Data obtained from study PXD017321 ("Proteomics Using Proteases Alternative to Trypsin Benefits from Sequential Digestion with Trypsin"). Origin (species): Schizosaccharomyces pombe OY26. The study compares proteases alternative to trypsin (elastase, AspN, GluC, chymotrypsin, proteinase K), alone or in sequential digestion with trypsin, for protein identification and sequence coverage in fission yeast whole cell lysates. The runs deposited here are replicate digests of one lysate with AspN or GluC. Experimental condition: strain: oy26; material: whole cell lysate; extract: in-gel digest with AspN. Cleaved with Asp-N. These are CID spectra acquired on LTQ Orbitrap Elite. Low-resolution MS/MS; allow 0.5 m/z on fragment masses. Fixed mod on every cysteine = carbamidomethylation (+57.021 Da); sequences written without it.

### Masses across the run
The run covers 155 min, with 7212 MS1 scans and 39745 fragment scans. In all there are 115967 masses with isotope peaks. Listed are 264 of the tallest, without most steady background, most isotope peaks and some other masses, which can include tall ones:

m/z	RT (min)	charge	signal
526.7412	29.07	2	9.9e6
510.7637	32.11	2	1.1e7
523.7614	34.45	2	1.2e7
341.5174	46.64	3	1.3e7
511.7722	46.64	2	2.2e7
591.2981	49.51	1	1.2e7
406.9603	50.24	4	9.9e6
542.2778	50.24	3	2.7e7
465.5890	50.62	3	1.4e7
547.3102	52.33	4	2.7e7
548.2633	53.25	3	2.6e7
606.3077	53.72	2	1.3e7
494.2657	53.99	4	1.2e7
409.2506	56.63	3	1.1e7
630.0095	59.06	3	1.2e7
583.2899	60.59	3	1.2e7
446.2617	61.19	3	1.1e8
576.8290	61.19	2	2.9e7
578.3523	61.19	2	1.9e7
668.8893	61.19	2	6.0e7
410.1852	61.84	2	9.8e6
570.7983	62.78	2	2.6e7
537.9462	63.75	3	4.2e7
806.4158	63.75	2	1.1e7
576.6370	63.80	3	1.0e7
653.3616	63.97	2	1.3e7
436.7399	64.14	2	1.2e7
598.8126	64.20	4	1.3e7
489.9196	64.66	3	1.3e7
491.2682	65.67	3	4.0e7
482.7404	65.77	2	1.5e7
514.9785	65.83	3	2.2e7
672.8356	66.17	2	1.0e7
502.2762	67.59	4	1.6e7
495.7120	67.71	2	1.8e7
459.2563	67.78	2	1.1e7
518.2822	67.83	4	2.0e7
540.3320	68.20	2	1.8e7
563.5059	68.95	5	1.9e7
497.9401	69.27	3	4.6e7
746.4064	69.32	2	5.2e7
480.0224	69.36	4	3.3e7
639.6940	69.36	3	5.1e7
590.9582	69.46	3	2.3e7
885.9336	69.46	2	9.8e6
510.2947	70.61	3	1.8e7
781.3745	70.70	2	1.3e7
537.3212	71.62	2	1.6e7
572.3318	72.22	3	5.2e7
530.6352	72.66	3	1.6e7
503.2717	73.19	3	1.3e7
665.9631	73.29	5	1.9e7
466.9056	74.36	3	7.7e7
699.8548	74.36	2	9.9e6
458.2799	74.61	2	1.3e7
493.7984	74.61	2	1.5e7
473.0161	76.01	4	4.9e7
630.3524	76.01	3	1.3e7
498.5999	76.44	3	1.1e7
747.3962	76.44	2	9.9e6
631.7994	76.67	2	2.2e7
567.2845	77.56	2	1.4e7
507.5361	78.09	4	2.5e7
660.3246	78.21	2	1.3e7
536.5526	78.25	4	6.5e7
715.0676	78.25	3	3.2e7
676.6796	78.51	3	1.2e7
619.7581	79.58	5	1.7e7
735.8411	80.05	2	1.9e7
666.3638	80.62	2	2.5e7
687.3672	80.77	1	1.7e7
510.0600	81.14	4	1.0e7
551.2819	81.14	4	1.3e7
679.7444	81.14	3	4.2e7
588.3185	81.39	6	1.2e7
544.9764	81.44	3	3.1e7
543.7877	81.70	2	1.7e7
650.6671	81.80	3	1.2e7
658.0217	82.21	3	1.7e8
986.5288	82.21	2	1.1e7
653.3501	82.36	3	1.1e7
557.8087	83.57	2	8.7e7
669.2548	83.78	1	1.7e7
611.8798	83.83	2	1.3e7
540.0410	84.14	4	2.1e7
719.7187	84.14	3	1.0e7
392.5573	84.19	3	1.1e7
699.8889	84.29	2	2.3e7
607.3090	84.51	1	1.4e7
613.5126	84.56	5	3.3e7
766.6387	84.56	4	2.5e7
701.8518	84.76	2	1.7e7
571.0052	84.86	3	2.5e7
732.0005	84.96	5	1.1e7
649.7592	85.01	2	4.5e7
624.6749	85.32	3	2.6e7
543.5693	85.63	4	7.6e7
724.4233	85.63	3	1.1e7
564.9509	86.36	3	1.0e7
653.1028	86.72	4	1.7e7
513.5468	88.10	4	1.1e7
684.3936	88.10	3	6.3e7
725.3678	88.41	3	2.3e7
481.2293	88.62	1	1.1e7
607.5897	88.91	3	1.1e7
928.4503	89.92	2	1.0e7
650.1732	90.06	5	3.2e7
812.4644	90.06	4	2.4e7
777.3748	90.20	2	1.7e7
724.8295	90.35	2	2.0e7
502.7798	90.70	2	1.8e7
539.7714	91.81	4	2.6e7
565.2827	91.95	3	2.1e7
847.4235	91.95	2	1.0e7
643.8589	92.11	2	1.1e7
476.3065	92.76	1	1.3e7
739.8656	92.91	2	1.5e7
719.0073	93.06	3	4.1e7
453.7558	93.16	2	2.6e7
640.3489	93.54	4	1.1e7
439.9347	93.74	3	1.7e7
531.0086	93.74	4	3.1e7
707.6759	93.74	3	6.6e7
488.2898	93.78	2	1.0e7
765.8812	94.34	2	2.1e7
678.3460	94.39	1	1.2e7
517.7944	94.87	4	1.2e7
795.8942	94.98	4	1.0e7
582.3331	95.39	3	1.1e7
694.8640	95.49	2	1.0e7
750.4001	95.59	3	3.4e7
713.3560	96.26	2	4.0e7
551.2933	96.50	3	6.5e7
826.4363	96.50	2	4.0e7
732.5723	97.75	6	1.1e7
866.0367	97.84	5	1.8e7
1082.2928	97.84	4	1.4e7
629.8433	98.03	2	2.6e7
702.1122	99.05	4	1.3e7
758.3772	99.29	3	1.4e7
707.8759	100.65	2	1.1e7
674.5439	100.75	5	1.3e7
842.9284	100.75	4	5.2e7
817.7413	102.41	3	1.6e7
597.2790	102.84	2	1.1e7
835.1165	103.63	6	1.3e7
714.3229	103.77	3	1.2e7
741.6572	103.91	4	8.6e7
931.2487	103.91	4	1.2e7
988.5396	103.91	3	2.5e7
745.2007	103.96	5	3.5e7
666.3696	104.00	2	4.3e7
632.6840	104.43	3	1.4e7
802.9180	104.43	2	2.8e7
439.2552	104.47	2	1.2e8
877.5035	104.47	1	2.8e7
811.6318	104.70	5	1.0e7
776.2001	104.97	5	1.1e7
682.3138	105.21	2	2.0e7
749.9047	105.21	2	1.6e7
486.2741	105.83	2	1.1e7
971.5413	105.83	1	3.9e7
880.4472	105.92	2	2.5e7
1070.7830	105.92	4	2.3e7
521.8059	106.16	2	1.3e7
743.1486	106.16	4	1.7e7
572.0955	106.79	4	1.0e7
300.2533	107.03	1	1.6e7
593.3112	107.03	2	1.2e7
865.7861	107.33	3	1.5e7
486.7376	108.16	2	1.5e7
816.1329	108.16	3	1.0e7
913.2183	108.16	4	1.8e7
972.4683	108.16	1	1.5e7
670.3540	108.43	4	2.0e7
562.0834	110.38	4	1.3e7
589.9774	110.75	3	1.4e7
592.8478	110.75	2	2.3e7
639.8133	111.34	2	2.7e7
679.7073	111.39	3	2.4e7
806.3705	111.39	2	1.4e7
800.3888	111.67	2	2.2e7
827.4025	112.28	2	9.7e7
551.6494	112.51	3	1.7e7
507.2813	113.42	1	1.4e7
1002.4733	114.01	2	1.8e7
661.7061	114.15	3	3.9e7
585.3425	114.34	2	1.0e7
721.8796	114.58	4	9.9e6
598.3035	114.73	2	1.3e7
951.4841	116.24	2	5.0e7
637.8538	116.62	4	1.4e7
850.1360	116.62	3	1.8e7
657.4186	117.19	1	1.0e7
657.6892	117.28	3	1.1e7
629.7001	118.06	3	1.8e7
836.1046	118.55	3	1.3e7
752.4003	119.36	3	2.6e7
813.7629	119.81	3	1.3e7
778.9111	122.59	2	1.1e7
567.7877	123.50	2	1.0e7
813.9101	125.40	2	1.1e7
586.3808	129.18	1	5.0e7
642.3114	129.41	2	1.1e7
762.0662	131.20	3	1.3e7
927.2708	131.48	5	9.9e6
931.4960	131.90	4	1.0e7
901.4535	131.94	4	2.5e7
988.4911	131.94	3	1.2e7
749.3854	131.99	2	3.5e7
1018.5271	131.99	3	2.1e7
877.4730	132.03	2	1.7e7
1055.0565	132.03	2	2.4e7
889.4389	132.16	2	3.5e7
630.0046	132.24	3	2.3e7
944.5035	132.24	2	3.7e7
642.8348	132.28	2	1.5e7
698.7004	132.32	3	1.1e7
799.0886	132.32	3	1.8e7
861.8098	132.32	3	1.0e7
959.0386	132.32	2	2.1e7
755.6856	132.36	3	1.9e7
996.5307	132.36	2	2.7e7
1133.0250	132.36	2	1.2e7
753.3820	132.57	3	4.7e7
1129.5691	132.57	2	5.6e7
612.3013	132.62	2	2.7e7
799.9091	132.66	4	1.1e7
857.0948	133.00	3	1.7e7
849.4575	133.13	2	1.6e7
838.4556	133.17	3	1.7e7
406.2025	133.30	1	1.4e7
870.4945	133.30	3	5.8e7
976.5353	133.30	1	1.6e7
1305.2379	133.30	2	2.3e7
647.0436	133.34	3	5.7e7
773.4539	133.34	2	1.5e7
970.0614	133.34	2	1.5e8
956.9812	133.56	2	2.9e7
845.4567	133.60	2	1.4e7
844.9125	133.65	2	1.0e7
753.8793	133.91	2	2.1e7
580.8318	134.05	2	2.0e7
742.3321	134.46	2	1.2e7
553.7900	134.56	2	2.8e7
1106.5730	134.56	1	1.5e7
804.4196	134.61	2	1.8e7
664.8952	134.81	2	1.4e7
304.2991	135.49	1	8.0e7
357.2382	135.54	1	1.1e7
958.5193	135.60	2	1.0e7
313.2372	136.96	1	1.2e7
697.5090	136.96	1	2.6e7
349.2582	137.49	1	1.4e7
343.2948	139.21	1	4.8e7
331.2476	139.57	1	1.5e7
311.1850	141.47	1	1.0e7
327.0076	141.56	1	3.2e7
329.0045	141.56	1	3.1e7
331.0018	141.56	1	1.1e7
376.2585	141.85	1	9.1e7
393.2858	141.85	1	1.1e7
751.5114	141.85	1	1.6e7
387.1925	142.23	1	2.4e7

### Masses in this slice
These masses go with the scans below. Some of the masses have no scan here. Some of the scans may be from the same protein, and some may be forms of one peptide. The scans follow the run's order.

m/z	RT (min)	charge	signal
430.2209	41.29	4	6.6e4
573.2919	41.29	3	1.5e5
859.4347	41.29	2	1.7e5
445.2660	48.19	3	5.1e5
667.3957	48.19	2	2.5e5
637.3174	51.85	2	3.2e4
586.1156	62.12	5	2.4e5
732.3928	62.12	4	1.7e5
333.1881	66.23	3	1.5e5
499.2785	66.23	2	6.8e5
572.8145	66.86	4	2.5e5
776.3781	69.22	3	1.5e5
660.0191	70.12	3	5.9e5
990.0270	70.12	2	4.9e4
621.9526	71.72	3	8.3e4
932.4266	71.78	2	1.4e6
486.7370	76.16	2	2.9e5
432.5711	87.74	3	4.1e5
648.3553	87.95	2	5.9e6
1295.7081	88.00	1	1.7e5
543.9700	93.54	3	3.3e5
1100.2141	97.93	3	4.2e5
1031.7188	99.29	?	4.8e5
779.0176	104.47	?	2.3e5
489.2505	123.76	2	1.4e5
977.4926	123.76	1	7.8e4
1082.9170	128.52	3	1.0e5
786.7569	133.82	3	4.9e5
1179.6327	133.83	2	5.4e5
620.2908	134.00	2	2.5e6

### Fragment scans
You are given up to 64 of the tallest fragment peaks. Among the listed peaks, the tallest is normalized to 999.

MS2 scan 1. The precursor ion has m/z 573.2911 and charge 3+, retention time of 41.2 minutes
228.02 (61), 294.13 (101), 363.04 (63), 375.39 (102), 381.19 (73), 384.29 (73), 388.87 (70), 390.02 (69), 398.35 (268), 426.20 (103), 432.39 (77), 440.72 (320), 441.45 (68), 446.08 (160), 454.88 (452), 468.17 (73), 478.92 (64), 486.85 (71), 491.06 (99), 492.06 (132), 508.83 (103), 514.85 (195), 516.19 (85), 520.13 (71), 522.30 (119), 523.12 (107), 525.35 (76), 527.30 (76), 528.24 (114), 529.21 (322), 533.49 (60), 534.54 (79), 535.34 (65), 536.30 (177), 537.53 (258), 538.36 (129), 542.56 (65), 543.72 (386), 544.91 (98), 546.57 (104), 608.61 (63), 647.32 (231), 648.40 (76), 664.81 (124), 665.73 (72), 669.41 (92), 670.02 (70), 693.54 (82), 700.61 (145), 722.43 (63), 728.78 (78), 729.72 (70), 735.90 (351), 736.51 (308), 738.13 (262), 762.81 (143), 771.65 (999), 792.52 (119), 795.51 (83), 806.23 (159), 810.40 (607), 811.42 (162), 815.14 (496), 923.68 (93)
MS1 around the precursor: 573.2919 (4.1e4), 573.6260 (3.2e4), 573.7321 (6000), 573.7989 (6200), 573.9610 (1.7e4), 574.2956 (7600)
Putative IDs: {"DQHSKQAIYTRAAASA": 0.99}
From: Small ribosomal subunit protein eS25B (rps2501, O74172)
Peak identities:
381.19  b3
398.35  b7++
454.88  b8++
468.17  b4
491.06  b13+++
514.85  b14+++
536.30  b9++
543.72  b15+++
647.32  y7
648.40  y7 isotope
664.81  b11++
669.41  y13++
700.61  b12++
735.90  b13++
738.13  y14++
771.65  b14++
795.51  b7
810.40  y8
811.42  y8 isotope
815.14  b15++
923.68  y9

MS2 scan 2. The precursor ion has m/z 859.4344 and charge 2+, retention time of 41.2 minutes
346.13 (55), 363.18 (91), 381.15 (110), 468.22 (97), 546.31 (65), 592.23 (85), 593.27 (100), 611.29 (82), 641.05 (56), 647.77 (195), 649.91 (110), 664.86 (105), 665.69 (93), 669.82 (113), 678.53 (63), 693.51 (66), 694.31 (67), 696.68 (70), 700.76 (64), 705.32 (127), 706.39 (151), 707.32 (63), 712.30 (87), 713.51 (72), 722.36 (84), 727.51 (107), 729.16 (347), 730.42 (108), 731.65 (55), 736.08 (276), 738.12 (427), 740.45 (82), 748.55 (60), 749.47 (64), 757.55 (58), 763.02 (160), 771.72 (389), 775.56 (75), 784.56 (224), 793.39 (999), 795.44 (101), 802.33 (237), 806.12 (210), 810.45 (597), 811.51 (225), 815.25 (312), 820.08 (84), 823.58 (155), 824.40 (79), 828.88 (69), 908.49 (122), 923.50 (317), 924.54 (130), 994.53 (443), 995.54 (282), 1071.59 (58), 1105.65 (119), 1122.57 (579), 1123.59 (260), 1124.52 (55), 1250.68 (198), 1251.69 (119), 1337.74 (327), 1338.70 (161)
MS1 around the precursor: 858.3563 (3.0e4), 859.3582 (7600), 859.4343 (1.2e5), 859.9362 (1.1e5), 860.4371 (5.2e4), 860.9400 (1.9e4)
Same neutral mass as scan 1, at another charge and at about the same time. The peaks in common include that scan's b11++, b13++, b14++, b15++, y8, y9, y13++ and y14++.
Putative IDs: {"DQHSKQAIYTRAAASA": 0.99}
From: Small ribosomal subunit protein eS25B (rps2501, O74172)
Peak identities:
363.18  b3-H2O
381.15  b3
468.22  b4
546.31  y6
664.86  b11++
669.82  y13++
706.39  b6-H2O
736.08  b13++
738.12  y14++
771.72  b14++
793.39  y8-NH3 or y15-H2O++
795.44  b7
810.45  y8
811.51  y8 isotope
815.25  b15++
908.49  b8
923.50  y9
924.54  y9 isotope
994.53  y10
995.54  y10 isotope
1071.59  b9
1122.57  y11
1123.59  y11 isotope
1250.68  y12
1251.69  y12 isotope
1337.74  y13
1338.70  y13 isotope

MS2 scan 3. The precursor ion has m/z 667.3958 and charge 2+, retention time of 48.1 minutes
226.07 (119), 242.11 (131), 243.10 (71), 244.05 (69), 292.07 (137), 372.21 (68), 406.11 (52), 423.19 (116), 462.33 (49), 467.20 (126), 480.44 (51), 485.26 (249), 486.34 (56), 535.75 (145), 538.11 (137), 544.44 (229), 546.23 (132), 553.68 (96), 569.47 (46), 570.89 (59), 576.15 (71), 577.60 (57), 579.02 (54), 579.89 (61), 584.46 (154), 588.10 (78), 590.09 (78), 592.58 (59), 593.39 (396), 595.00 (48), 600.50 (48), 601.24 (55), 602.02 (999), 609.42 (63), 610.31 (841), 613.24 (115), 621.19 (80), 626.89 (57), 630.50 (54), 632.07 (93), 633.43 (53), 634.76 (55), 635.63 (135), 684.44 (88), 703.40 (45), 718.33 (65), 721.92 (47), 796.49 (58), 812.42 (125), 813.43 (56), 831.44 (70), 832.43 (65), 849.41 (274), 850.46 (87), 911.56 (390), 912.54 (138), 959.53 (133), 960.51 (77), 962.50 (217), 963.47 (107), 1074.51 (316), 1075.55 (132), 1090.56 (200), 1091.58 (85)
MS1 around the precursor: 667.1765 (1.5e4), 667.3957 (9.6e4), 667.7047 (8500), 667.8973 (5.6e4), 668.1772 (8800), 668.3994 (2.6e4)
Putative IDs: {"DKKIKAQVYQI": 0.99}
From: Glutaredoxin-1 (grx1, O36032)
Peak identities:
226.07  b2-H2O
242.11  y2-H2O
244.05  b2
372.21  b3
406.11  y3-NH3
423.19  y3
467.20  b4-H2O
485.26  b4
486.34  b4 isotope
546.23  y9++
602.02  b10++
610.31  y10++
613.24  b5
684.44  b6
703.40  y6-H2O
812.42  b7
813.43  b7 isotope
831.44  y7-H2O
849.41  y7
850.46  y7 isotope
911.56  b8
912.54  b8 isotope
962.50  y8
963.47  y8 isotope
1074.51  b9
1075.55  b9 isotope
1090.56  y9
1091.58  y9 isotope

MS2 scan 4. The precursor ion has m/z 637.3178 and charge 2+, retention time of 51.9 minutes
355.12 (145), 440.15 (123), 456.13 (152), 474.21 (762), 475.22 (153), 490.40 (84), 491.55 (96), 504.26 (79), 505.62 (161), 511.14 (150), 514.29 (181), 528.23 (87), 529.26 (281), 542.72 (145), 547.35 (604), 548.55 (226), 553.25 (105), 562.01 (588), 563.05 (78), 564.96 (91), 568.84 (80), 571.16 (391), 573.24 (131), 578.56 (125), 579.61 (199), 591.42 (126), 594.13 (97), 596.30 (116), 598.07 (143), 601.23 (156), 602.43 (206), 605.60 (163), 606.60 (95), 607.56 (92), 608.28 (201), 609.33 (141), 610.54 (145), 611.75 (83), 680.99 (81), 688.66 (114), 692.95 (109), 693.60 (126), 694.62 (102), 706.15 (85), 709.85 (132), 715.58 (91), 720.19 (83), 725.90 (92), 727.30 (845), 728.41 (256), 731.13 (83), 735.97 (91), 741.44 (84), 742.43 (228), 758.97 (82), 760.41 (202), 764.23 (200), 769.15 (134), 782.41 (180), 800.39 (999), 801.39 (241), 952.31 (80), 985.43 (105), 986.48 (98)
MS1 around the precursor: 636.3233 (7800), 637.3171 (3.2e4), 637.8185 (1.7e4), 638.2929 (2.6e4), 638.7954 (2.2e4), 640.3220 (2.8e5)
Putative IDs: {"DKTTTPGVPEQT": 0.90}
From: 5'-AMP-activated protein kinase subunit gamma (cbs2, Q10343)
Peak identities:
474.21  y4
475.22  y4 isotope
529.26  b5-H2O
547.35  b5
548.55  b5 isotope
573.24  y5
727.30  y7
728.41  y7 isotope
782.41  b8-H2O
800.39  b8
801.39  b8 isotope

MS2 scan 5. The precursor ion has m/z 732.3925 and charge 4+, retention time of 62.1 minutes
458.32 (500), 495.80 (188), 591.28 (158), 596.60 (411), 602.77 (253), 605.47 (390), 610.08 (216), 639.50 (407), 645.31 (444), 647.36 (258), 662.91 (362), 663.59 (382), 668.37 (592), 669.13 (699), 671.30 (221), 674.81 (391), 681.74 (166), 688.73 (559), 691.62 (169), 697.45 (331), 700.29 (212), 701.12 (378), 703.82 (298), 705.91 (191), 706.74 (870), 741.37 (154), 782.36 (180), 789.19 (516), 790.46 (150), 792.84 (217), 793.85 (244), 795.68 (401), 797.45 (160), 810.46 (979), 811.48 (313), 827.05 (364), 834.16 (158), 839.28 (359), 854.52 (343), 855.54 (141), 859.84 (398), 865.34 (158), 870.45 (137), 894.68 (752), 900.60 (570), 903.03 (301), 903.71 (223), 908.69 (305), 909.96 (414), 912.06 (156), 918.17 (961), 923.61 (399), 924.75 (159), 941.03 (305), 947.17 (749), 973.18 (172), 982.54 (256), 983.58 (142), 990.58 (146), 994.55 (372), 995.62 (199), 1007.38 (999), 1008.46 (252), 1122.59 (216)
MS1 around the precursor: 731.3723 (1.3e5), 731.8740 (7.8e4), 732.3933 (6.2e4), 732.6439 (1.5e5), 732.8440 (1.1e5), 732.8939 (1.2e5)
Against scan 2, this peptide measures about 1208.69 Da heavier. Recurring here: scan 2's y8, y9, y10 and y11.
Putative IDs: {"DLAERGVIQKVDQHSKQAIYTRAAASA": 0.99}
From: Small ribosomal subunit protein eS25B (rps2501, O74172)
Peak identities:
605.47  b11++
645.31  b17+++
647.36  y7
741.37  b7
795.68  b14++
810.46  y8
811.48  y8 isotope
839.28  b15++
854.52  b8
855.54  b8 isotope
859.84  y16++
903.03  b16++
923.61  y9
924.75  y9 isotope
973.18  y18++
982.54  b9
983.58  b9 isotope
994.55  y10
995.62  y10 isotope
1122.59  y11

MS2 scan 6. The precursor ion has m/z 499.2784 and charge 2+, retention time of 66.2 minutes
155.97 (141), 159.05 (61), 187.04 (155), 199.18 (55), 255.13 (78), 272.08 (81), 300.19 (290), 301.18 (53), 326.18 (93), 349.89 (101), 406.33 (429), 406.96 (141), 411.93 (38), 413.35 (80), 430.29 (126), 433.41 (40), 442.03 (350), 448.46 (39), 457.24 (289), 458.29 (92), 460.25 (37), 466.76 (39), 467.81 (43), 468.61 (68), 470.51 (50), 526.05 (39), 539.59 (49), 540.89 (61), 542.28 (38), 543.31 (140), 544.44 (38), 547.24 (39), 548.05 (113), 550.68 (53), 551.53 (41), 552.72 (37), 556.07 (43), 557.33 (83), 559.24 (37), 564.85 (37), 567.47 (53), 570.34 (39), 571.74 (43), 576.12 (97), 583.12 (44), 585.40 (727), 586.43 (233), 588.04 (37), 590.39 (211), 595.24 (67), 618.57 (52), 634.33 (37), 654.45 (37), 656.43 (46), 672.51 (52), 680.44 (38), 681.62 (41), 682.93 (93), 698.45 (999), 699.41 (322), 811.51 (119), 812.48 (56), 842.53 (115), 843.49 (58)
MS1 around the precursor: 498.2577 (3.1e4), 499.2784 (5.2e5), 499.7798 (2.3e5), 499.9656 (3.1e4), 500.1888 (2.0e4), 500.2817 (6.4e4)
Putative IDs: {"DAIIKMGIH": 0.99}
From: Sexual differentiation process putative subtilase-type proteinase isp6 (isp6, P40903)
Peak identities:
155.97  y1
159.05  a2
187.04  b2
272.08  a3
300.19  b3
326.18  y3
349.89  y6++
406.33  y7++
413.35  b4
442.03  y8++
457.24  y4
458.29  y4 isotope
585.40  y5
586.43  y5 isotope
654.45  b6-H2O
672.51  b6
680.44  y6-H2O
698.45  y6
699.41  y6 isotope
811.51  y7
812.48  y7 isotope
842.53  b8
843.49  b8 isotope

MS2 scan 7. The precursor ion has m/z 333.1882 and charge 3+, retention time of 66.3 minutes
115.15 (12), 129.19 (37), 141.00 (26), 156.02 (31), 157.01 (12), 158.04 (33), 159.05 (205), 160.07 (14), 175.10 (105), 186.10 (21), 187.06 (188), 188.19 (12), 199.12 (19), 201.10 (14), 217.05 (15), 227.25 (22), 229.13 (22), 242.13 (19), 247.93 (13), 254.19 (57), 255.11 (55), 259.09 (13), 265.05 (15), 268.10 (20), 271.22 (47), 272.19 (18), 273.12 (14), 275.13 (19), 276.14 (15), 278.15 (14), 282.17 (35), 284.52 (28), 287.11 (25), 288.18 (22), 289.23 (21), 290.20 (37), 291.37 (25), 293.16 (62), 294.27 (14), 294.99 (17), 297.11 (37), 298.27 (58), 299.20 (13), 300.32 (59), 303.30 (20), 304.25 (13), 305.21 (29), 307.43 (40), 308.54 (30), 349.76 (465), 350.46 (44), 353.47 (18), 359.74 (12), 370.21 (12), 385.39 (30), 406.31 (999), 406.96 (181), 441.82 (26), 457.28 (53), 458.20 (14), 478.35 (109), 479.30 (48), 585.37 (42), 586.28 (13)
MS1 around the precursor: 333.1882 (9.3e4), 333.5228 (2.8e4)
Same neutral mass as scan 6, in a different charge state and at about the same time. Recurring here: that scan's b2, b3, y1, y4, y5, y6++, y7++ and y8++.
Putative IDs: {"DAIIKMGIH": 0.99}
From: Sexual differentiation process putative subtilase-type proteinase isp6 (isp6, P40903)
Peak identities:
156.02  y1
159.05  a2
187.06  b2
229.13  y4++
282.17  b3-H2O
293.16  y5++
300.32  b3
349.76  y6++
406.31  y7++
441.82  y8++
457.28  y4
458.20  y4 isotope
585.37  y5
586.28  y5 isotope

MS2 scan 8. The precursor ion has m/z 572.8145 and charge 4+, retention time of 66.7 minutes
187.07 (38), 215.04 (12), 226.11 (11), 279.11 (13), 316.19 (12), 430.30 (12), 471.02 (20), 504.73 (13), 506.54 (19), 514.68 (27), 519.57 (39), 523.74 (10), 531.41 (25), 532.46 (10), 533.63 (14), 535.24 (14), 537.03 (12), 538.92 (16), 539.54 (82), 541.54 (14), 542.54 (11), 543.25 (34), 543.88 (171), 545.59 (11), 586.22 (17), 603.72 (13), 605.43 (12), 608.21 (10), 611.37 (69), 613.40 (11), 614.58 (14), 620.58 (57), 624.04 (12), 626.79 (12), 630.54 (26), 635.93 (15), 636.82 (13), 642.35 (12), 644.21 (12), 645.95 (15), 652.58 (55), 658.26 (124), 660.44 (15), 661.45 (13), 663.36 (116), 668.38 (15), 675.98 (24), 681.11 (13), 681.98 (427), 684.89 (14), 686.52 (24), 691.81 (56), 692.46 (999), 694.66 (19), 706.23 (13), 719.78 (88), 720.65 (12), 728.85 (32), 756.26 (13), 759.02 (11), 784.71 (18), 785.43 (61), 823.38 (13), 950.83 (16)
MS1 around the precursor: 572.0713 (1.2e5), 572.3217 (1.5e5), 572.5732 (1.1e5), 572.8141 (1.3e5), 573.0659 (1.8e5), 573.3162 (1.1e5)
Putative IDs: unidentified

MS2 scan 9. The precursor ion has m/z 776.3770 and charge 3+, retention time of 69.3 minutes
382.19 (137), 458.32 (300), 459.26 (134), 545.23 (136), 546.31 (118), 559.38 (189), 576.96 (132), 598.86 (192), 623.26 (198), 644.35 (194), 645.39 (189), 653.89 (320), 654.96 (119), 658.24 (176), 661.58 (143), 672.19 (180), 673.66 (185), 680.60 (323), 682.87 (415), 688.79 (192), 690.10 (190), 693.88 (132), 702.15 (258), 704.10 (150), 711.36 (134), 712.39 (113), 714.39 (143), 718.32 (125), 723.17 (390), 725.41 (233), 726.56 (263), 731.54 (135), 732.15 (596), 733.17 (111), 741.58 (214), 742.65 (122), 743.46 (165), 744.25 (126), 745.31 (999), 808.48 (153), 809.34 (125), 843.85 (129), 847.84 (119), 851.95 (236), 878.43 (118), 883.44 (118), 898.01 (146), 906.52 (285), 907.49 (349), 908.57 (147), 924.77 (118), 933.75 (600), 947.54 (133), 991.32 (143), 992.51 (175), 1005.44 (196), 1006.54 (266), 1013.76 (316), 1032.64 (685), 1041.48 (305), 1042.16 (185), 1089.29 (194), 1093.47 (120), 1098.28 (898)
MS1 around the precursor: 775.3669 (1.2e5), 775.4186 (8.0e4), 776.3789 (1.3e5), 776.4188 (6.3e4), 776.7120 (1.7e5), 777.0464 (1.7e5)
Putative IDs: {"DDACYSSPAASKKAITVGASTIN": 0.99}
From: Sexual differentiation process putative subtilase-type proteinase isp6 (isp6, P40903)
Peak identities:
545.23  y6-NH3
644.35  y7-NH3
680.60  y14++
808.48  y17++
851.95  y18++
883.44  b17++
933.75  y19++
947.54  b19++
991.32  b20++
1013.76  y20++
1032.64  b21-H2O++
1041.48  b21++
1098.28  b22++

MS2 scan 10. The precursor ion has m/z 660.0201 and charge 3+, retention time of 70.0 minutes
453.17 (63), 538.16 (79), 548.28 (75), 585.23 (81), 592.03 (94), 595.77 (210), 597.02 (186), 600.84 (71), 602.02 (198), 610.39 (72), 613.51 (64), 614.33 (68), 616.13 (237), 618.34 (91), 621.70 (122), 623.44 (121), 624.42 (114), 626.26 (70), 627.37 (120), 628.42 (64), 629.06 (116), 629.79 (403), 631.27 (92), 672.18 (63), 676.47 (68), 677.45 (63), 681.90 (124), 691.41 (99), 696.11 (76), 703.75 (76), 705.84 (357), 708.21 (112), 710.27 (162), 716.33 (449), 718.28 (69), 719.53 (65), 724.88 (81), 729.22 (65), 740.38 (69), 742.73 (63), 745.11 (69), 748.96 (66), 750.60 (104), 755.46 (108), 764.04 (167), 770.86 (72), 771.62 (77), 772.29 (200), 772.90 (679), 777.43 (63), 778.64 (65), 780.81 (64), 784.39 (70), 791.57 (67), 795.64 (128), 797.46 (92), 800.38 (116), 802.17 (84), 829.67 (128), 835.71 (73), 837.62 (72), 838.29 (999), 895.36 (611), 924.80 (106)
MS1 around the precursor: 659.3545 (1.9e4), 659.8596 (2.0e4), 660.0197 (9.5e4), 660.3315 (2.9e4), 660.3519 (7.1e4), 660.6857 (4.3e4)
Putative IDs: {"DKKIKAQVYQIDLMNNG": 0.90}
From: Glutaredoxin-1 (grx1, O36032)
Peak identities:
548.28  y5
602.02  b10++
613.51  b5
716.33  b12++
772.90  b13++
838.29  b14++
895.36  b15++

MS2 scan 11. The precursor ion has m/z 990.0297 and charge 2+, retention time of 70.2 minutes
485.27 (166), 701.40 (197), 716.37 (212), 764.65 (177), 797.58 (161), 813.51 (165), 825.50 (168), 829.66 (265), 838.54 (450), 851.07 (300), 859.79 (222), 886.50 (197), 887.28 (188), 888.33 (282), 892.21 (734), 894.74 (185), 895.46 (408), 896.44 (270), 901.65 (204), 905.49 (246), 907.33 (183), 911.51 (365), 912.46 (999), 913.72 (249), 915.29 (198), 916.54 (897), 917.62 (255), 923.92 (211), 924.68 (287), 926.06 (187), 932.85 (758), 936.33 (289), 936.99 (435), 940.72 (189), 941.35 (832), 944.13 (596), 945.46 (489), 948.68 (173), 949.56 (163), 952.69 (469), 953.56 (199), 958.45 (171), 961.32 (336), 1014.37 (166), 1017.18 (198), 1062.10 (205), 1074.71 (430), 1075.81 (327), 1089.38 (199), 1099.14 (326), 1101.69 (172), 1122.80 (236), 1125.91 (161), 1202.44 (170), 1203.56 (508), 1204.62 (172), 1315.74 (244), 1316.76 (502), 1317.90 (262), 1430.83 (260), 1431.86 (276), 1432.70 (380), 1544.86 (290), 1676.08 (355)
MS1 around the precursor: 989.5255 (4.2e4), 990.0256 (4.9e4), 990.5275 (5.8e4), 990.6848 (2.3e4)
Putative IDs: {"DKKIKAQVYQ[Deamidated]IDLMNNG": 0.40, "DKKIKAQ[Deamidated]VYQIDLMNNG": 0.30}
From: Glutaredoxin-1 (grx1, O36032), if the peptide is right
Peak identities (top candidate):
485.27  b4
838.54  b14++
888.33  y8-NH3
895.46  b15++
905.49  y8
911.51  b8
932.85  y16++
952.69  b16++
1074.71  b9
1075.81  b9 isotope
1203.56  b10
1204.62  b10 isotope
1316.76  b11
1317.90  b11 isotope
1431.86  b12
1544.86  b13
1676.08  b14

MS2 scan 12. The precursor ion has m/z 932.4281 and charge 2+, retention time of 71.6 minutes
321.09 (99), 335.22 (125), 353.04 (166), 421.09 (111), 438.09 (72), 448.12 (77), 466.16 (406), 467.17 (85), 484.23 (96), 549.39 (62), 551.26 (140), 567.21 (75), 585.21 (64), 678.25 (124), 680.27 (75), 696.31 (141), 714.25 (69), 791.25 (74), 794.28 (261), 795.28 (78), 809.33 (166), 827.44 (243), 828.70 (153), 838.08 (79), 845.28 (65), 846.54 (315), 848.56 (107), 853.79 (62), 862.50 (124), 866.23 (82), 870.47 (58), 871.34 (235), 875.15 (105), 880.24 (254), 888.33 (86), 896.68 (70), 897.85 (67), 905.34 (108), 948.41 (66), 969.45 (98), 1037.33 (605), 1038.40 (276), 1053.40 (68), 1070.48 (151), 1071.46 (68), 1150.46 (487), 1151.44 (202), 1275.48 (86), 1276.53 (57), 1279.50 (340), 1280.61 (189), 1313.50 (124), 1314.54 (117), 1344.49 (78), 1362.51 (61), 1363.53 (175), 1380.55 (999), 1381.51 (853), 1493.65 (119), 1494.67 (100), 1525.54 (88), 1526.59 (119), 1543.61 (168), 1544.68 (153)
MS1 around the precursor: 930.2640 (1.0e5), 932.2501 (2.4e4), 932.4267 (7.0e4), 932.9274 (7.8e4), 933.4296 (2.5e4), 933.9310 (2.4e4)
Putative IDs: {"DGPTITELNENETEKSS": 0.99}
From: Uncharacterized protein C589.06c (SPAC589.06c, Q9HDZ8)
Peak identities:
321.09  y3
353.04  b4-H2O
466.16  b5-H2O
467.17  b5-H2O isotope
484.23  b5
551.26  y5
567.21  b6-H2O
585.21  b6
680.27  y6
696.31  b7-H2O
714.25  b7
794.28  y7
795.28  y7 isotope
809.33  b8-H2O
827.44  b8
846.54  y15++
875.15  y16++
905.34  y8-H2O
1037.33  y9
1038.40  y9 isotope
1053.40  b10-NH3
1070.48  b10
1071.46  b10 isotope
1150.46  y10
1151.44  y10 isotope
1279.50  y11
1280.61  y11 isotope
1313.50  b12
1314.54  b12 isotope
1362.51  y12-H2O
1363.53  y12-NH3
1380.55  y12
1381.51  y12 isotope
1493.65  y13
1494.67  y13 isotope
1525.54  b14-H2O
1526.59  b14-NH3
1543.61  b14
1544.68  b14 isotope

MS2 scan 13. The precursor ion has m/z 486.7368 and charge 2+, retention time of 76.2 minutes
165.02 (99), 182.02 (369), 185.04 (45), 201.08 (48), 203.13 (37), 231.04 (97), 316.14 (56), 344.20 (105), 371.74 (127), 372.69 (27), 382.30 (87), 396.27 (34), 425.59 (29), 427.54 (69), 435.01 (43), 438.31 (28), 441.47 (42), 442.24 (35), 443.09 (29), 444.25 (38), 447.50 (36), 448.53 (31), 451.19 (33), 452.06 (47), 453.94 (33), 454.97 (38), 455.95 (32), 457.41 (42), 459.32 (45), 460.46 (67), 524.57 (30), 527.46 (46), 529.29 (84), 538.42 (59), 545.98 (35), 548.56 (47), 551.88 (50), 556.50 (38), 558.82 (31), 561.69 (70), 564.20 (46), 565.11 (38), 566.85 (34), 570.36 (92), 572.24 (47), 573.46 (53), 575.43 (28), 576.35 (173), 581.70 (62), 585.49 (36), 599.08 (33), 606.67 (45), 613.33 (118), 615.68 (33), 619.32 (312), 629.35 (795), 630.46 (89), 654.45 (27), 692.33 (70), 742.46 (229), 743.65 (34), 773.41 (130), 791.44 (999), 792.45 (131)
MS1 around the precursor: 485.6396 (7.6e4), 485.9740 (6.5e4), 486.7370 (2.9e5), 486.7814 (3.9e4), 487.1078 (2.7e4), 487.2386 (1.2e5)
Putative IDs: {"DDIGKYVY": 0.99}
From: Sexual differentiation process putative subtilase-type proteinase isp6 (isp6, P40903)
Peak identities:
182.02  y1
203.13  a2
231.04  b2
316.14  a3
344.20  b3
371.74  y6++
444.25  y3
529.29  b5
572.24  y4
629.35  y5
630.46  y5 isotope
692.33  b6
742.46  y6
743.65  y6 isotope
773.41  b7-H2O
791.44  b7
792.45  b7 isotope

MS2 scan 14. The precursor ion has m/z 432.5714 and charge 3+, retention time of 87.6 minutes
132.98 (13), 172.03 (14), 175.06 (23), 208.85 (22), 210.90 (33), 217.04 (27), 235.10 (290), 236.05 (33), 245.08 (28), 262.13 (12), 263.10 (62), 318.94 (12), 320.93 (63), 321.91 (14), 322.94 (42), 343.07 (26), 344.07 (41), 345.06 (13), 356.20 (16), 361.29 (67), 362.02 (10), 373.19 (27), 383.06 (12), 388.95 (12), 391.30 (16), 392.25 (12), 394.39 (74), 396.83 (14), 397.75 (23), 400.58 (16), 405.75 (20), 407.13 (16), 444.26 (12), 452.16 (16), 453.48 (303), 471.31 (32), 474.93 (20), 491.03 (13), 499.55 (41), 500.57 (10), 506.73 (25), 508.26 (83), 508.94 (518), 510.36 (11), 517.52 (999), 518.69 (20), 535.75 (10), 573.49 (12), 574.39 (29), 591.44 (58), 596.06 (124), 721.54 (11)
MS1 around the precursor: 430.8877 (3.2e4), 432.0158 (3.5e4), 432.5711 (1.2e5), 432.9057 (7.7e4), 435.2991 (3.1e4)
Putative IDs: {"DFQALFKKGEL": 0.99}
From: Glutaredoxin-1 (grx1, O36032)
Peak identities:
235.10  a2
245.08  b2-H2O
263.10  b2
361.29  y6++
373.19  b3-H2O
453.48  y8++
508.26  y9-H2O++
517.52  y9++
574.39  y5

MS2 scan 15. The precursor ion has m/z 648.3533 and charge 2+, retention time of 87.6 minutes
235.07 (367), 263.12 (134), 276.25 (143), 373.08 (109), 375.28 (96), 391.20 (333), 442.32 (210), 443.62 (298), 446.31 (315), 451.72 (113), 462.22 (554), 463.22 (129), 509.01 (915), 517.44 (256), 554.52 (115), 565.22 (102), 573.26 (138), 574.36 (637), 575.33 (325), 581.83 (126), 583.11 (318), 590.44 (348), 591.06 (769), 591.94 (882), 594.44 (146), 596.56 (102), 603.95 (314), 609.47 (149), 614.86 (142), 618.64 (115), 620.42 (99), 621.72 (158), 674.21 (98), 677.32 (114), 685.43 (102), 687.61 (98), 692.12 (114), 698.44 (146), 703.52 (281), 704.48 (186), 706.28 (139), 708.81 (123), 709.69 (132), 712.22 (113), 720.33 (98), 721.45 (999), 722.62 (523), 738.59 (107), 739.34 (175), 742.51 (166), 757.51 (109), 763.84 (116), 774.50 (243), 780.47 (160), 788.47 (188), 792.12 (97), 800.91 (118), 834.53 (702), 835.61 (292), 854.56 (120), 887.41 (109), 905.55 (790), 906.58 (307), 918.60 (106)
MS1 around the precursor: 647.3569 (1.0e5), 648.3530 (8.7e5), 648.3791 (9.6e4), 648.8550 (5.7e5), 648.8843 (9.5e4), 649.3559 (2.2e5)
Same neutral mass as scan 14, in a different charge state and at about the same time. Recurring here: scan 14's b2, y5 and y9++.
Putative IDs: {"DFQALFKKGEL": 0.99}
From: Glutaredoxin-1 (grx1, O36032)
Peak identities:
235.07  a2
263.12  b2
373.08  b3-H2O
391.20  b3
446.31  y4
462.22  b4
463.22  b4 isotope
517.44  y9++
574.36  y5
591.06  y10++
721.45  y6
722.62  y6 isotope
834.53  y7
835.61  y7 isotope
905.55  y8
906.58  y8 isotope

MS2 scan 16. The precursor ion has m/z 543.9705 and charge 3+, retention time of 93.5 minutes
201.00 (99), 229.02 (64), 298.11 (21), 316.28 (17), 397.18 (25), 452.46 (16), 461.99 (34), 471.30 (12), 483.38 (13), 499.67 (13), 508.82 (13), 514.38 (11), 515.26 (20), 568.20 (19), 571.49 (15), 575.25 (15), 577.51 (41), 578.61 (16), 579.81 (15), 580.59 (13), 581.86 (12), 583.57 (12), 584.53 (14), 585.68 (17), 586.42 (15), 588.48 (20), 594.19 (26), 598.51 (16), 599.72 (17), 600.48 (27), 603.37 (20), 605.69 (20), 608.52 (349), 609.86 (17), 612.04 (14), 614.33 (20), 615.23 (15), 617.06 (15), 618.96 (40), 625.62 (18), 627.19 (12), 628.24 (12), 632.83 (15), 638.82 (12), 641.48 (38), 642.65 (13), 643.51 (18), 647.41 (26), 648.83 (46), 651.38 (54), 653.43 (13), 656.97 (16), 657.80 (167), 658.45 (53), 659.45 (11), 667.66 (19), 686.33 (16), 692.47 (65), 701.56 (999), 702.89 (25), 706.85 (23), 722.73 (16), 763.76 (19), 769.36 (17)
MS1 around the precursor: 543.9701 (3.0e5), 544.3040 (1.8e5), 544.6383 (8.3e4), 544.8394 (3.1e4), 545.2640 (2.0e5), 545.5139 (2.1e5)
Putative IDs: {"DLSVGEALLKRPANF": 0.90}
From: 5'-AMP-activated protein kinase subunit gamma (cbs2, Q10343)
Peak identities:
201.00  a2
229.02  b2
298.11  b3-H2O
397.18  b4-H2O
608.52  y11++
657.80  y12++
692.47  y13-H2O++
701.56  y13++

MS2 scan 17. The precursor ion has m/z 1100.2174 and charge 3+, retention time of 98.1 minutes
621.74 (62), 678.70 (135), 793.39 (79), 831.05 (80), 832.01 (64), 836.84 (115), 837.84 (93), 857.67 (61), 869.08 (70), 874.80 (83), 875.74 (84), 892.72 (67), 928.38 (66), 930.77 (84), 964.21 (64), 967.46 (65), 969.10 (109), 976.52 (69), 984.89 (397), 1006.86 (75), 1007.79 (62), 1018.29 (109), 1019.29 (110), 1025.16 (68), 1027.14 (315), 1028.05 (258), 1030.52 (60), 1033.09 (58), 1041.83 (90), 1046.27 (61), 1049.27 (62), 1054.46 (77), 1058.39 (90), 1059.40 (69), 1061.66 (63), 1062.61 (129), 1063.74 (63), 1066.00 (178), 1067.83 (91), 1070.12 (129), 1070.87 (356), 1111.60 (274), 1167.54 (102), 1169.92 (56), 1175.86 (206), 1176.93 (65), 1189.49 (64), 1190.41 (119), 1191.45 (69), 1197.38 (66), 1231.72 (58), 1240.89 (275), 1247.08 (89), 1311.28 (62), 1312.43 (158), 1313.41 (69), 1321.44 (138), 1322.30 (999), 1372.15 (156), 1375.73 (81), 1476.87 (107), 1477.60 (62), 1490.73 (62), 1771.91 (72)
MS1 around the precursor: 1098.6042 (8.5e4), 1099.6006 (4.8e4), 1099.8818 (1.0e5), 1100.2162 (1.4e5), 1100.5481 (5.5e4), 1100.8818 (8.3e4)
Putative IDs: {"DETPLVYEEPAPPFSGQSN[Deamidated]GKLVTTTVKEY with an M+1 precursor": 0.65, "DETPLVYEEPAPPFSGQSNGKLVTTTVKEY with an M+2 precursor": 0.05}
A deamidated peptide is hard to tell from a heavier isotope of the unmodified one.
From: Uncharacterized protein C589.06c (SPAC589.06c, Q9HDZ8), if the peptide is right
Peak identities (top candidate):
836.84  b15++
930.77  y17++
984.89  y27+++
1027.14  y19++
1030.52  b19++
1058.39  b9-H2O
1059.40  b9-H2O isotope
1061.66  y29+++
1111.60  y21++
1167.54  y22-NH3++ or y22-H2O++
1175.86  y22++
1231.72  y23-H2O++
1240.89  y23++
1322.30  y24++
1476.87  y27++

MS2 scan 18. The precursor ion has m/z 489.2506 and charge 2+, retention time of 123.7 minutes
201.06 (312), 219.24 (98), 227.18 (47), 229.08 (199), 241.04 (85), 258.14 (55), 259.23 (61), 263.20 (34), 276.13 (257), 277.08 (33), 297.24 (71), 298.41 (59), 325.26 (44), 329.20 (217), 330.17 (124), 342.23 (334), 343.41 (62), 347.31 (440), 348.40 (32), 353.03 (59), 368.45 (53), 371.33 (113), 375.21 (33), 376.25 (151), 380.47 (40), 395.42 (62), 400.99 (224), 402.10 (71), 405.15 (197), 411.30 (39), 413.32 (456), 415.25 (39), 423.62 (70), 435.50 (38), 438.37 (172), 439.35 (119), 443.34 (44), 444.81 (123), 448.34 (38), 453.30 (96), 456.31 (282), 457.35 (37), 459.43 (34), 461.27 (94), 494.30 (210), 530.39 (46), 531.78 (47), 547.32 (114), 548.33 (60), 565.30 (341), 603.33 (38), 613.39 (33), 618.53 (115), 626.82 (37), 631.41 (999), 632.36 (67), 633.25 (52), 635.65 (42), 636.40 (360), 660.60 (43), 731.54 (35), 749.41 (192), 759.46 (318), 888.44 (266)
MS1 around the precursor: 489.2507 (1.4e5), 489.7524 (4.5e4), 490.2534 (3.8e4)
Putative IDs: {"DLLAAFQEA": 0.99}
From: Ribosome quality control complex subunit 2 (mtr1, Q9USN8)
Peak identities:
201.06  a2
219.24  y2
229.08  b2
329.20  y3-H2O
342.23  b3
347.31  y3
413.32  b4
456.31  a5
494.30  y4
547.32  y5-H2O
565.30  y5
613.39  b6-H2O
631.41  b6
632.36  b6 isotope
636.40  y6
749.41  y7
759.46  b7
888.44  b8

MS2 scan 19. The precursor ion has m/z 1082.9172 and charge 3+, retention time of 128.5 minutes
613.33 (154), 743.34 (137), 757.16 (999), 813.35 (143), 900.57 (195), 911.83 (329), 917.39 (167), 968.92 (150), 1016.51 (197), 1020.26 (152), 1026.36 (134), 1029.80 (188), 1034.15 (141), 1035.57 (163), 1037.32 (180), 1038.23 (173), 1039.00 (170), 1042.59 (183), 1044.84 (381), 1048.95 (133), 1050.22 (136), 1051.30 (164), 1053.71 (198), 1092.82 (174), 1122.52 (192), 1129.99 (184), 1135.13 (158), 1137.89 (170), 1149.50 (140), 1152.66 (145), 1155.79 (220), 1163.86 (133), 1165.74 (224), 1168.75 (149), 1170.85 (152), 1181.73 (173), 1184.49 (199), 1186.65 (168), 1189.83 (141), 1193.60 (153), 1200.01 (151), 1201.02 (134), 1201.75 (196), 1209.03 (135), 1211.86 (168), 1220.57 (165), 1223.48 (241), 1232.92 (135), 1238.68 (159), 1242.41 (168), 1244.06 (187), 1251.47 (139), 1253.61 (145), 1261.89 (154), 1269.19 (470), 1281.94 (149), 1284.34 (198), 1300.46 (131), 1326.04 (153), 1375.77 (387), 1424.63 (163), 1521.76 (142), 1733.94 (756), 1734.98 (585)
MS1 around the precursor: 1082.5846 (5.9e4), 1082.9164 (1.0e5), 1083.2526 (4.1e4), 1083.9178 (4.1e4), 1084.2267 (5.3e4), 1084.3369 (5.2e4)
Putative IDs: {"DVIKMLAEKN[Deamidated]ISAVPIVNSEGTLLNVYESV": 0.50, "DVIKMLAEKNISAVPIVNSEGTLLNVYESV with an M+1 precursor": 0.20, "DVIKMLAEKNISAVPIVN[Deamidated]SEGTLLNVYESV": 0.10}
A deamidated peptide is hard to tell from a heavier isotope of the unmodified one.
From: 5'-AMP-activated protein kinase subunit gamma (cbs2, Q10343)
Peak identities (top candidate):
757.16  b14++
900.57  b8
911.83  b17++
968.92  b18++
1037.32  y9
1044.84  y29+++
1223.48  y11
1238.68  y23++ or b11-H2O
1269.19  b24++
1326.04  b25++
1375.77  b26++
1424.63  y13
1521.76  b28++
1733.94  y16
1734.98  y16 isotope

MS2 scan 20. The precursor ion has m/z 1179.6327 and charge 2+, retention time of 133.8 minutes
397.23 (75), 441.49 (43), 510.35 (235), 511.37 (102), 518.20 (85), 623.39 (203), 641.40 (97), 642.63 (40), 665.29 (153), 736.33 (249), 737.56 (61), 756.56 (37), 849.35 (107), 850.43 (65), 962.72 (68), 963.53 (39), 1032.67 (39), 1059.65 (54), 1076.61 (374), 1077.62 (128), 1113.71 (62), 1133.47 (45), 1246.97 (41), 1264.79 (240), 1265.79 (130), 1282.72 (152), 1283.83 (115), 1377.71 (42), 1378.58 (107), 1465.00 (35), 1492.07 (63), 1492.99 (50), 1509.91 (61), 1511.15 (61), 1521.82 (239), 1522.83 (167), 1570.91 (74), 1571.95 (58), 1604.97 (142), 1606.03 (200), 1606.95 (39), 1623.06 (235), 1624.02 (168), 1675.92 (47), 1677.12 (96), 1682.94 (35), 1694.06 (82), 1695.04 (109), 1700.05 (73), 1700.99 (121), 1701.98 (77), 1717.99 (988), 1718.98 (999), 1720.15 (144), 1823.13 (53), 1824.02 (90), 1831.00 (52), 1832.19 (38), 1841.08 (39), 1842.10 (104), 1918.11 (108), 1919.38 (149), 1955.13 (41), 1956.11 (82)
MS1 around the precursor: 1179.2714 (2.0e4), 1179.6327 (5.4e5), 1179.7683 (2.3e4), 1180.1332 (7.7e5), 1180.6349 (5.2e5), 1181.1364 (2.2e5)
Putative IDs: {"DVLLSIPVGSSTINLLAFNGAQE": 0.99}
From: Sexual differentiation process putative subtilase-type proteinase isp6 (isp6, P40903)
Peak identities:
441.49  b4
510.35  b5-H2O
511.37  b5-H2O isotope
518.20  y5
623.39  b6-H2O
641.40  b6
665.29  y6
736.33  y7
849.35  y8
850.43  y8 isotope
962.72  y9
1059.65  y10-NH3
1076.61  y10
1077.62  y10 isotope
1264.79  b13-H2O
1265.79  b13-H2O isotope
1282.72  b13
1283.83  b13 isotope
1377.71  y13
1465.00  y14
1492.07  b15-H2O
1509.91  b15
1521.82  y15
1522.83  y15 isotope
1604.97  b16-H2O
1606.03  b16-NH3
1606.95  b16-NH3 isotope
1623.06  b16
1624.02  b16 isotope
1675.92  b17-H2O
1677.12  b17-NH3
1694.06  b17
1700.05  y17-H2O
1700.99  y17-NH3
1701.98  y17-NH3 isotope
1717.99  y17
1718.98  y17 isotope
1823.13  b18-H2O
1824.02  b18-NH3
1831.00  y18
1832.19  y18 isotope
1841.08  b18
1918.11  y19
1955.13  b19

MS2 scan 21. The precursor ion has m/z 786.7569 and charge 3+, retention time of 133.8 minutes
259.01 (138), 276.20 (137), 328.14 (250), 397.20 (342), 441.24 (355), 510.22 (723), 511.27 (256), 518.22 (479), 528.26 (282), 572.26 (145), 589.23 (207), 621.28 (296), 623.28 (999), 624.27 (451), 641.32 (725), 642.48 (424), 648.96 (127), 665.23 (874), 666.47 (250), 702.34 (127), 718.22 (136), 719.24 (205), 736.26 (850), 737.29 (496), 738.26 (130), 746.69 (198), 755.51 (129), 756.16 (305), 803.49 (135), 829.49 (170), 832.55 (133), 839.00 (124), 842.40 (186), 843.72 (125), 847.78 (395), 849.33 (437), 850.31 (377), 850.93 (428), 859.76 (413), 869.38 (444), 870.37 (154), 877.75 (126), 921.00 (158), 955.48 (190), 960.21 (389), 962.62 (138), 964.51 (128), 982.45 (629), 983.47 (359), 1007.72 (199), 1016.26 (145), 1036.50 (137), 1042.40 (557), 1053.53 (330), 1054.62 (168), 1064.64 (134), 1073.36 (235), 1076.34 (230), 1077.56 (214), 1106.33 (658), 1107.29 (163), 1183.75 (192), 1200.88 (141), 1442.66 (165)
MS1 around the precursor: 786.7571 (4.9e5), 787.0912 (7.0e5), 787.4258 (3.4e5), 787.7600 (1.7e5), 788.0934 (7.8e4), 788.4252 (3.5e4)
Same neutral mass as scan 20, at another charge and at about the same time. Shared peaks include scan 20's b4, b6, y5, y6, y7, y8 and y10.
Putative IDs: {"DVLLSIPVGSSTINLLAFNGAQE": 0.99}
From: Sexual differentiation process putative subtilase-type proteinase isp6 (isp6, P40903)
Peak identities:
259.01  y2-NH3
276.20  y2
328.14  b3
441.24  b4
510.22  b5-H2O
511.27  b5-H2O isotope
518.22  y5
528.26  b5
623.28  b6-H2O
624.27  b6-H2O isotope
641.32  b6
665.23  y6
718.22  y7-H2O
719.24  y7-NH3
736.26  y7
737.29  y7 isotope
755.51  b15++
847.78  b17++
849.33  y8
921.00  b18++
1042.40  b21++
1076.34  y10
1106.33  b22++

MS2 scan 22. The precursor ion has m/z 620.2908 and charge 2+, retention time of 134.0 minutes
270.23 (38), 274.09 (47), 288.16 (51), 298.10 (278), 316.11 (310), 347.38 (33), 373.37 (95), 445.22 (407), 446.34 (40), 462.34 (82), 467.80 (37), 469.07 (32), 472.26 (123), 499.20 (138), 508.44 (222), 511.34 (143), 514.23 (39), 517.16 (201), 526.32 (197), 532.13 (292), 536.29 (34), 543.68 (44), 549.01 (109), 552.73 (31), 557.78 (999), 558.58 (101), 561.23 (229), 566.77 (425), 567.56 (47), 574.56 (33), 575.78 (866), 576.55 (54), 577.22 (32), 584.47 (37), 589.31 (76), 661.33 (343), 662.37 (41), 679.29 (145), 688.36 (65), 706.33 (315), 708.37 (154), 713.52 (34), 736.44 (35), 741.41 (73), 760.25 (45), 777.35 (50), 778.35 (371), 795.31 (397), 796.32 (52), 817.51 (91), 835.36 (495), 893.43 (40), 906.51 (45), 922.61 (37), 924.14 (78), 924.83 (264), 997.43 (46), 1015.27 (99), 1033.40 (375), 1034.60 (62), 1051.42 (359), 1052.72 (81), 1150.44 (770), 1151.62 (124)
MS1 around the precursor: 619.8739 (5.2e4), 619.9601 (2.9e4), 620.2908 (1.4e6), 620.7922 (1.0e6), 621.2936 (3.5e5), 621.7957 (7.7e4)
Putative IDs: {"[Acetyl]-SSVESFVDSAVA": 0.99}
From: Glutaredoxin-1 (grx1, O36032)
Peak identities:
288.16  a3
298.10  b3-H2O
316.11  b3
445.22  b4
446.34  b4 isotope
462.34  y5
514.23  b5-H2O
532.13  b5
561.23  y6
661.33  b6-H2O
662.37  b6-H2O isotope
679.29  b6
708.37  y7
760.25  b7-H2O
777.35  y8-H2O
778.35  b7
795.31  y8
796.32  y8 isotope
893.43  b8
906.51  y9-H2O
1033.40  b10-H2O
1051.42  b10
1150.44  b11
1151.62  b11 isotope

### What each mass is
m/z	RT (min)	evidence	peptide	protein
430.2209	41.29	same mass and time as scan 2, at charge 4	DQHSKQAIYTRAAASA	rps2501
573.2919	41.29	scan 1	DQHSKQAIYTRAAASA	rps2501
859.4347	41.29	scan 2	DQHSKQAIYTRAAASA	rps2501
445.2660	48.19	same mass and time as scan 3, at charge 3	DKKIKAQVYQI	grx1
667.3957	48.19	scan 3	DKKIKAQVYQI	grx1
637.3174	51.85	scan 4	DKTTTPGVPEQT	cbs2
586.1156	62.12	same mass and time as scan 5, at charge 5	DLAERGVIQKVDQHSKQAIYTRAAASA	rps2501
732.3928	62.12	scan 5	DLAERGVIQKVDQHSKQAIYTRAAASA	rps2501
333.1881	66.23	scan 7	DAIIKMGIH	isp6
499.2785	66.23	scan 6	DAIIKMGIH	isp6
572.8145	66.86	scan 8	no label	-
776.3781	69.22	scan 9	DDACYSSPAASKKAITVGASTIN	isp6
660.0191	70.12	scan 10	DKKIKAQVYQIDLMNNG	grx1
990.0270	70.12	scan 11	DKKIKAQVYQ[Deamidated]IDLMNNG (only a guess)	grx1, if the peptide is right
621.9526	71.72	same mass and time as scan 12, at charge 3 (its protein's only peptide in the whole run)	DGPTITELNENETEKSS	SPAC589.06c (rests on one peptide)
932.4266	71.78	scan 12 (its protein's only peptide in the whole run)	DGPTITELNENETEKSS	SPAC589.06c (rests on one peptide)
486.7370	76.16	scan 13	DDIGKYVY	isp6
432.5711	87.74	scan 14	DFQALFKKGEL	grx1
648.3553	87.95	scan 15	DFQALFKKGEL	grx1
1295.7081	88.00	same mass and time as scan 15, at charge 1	DFQALFKKGEL	grx1
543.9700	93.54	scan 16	DLSVGEALLKRPANF	cbs2
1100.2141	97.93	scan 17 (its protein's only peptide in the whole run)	DETPLVYEEPAPPFSGQSN[Deamidated]GKLVTTTVKEY with an M+1 precursor (uncertain)	SPAC589.06c, if the peptide is right (rests on one peptide)
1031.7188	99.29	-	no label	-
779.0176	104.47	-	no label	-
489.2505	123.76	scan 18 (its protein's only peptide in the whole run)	DLLAAFQEA	mtr1 (rests on one peptide)
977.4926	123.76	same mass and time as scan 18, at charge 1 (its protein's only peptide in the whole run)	DLLAAFQEA	mtr1 (rests on one peptide)
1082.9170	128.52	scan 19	DVIKMLAEKN[Deamidated]ISAVPIVNSEGTLLNVYESV (uncertain)	cbs2
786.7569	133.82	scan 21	DVLLSIPVGSSTINLLAFNGAQE	isp6
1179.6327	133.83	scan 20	DVLLSIPVGSSTINLLAFNGAQE	isp6
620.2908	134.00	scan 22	[Acetyl]-SSVESFVDSAVA	grx1

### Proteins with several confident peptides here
- Scans 1, 2 and 5: 2 peptides of Small ribosomal subunit protein eS25B (rps2501, O74172). These scans cover residues 62-88 of its 88 residues.
- Scans 3, 10, 14, 15 and 22: 4 peptides of Glutaredoxin-1 (grx1, O36032). These scans cover residues 2-13, 37-53 and 84-94 of its 101 residues. Scan 11 may belong here too.
- Scans 4, 16 and 19: 3 peptides of 5'-AMP-activated protein kinase subunit gamma (cbs2, Q10343). These scans cover residues 206-235, 250-264 and 316-327 of its 334 residues.
- Scans 6, 7, 9, 13, 20 and 21: 4 peptides of Sexual differentiation process putative subtilase-type proteinase isp6 (isp6, P40903). These scans cover residues 200-207, 347-369 and 436-467 of its 467 residues.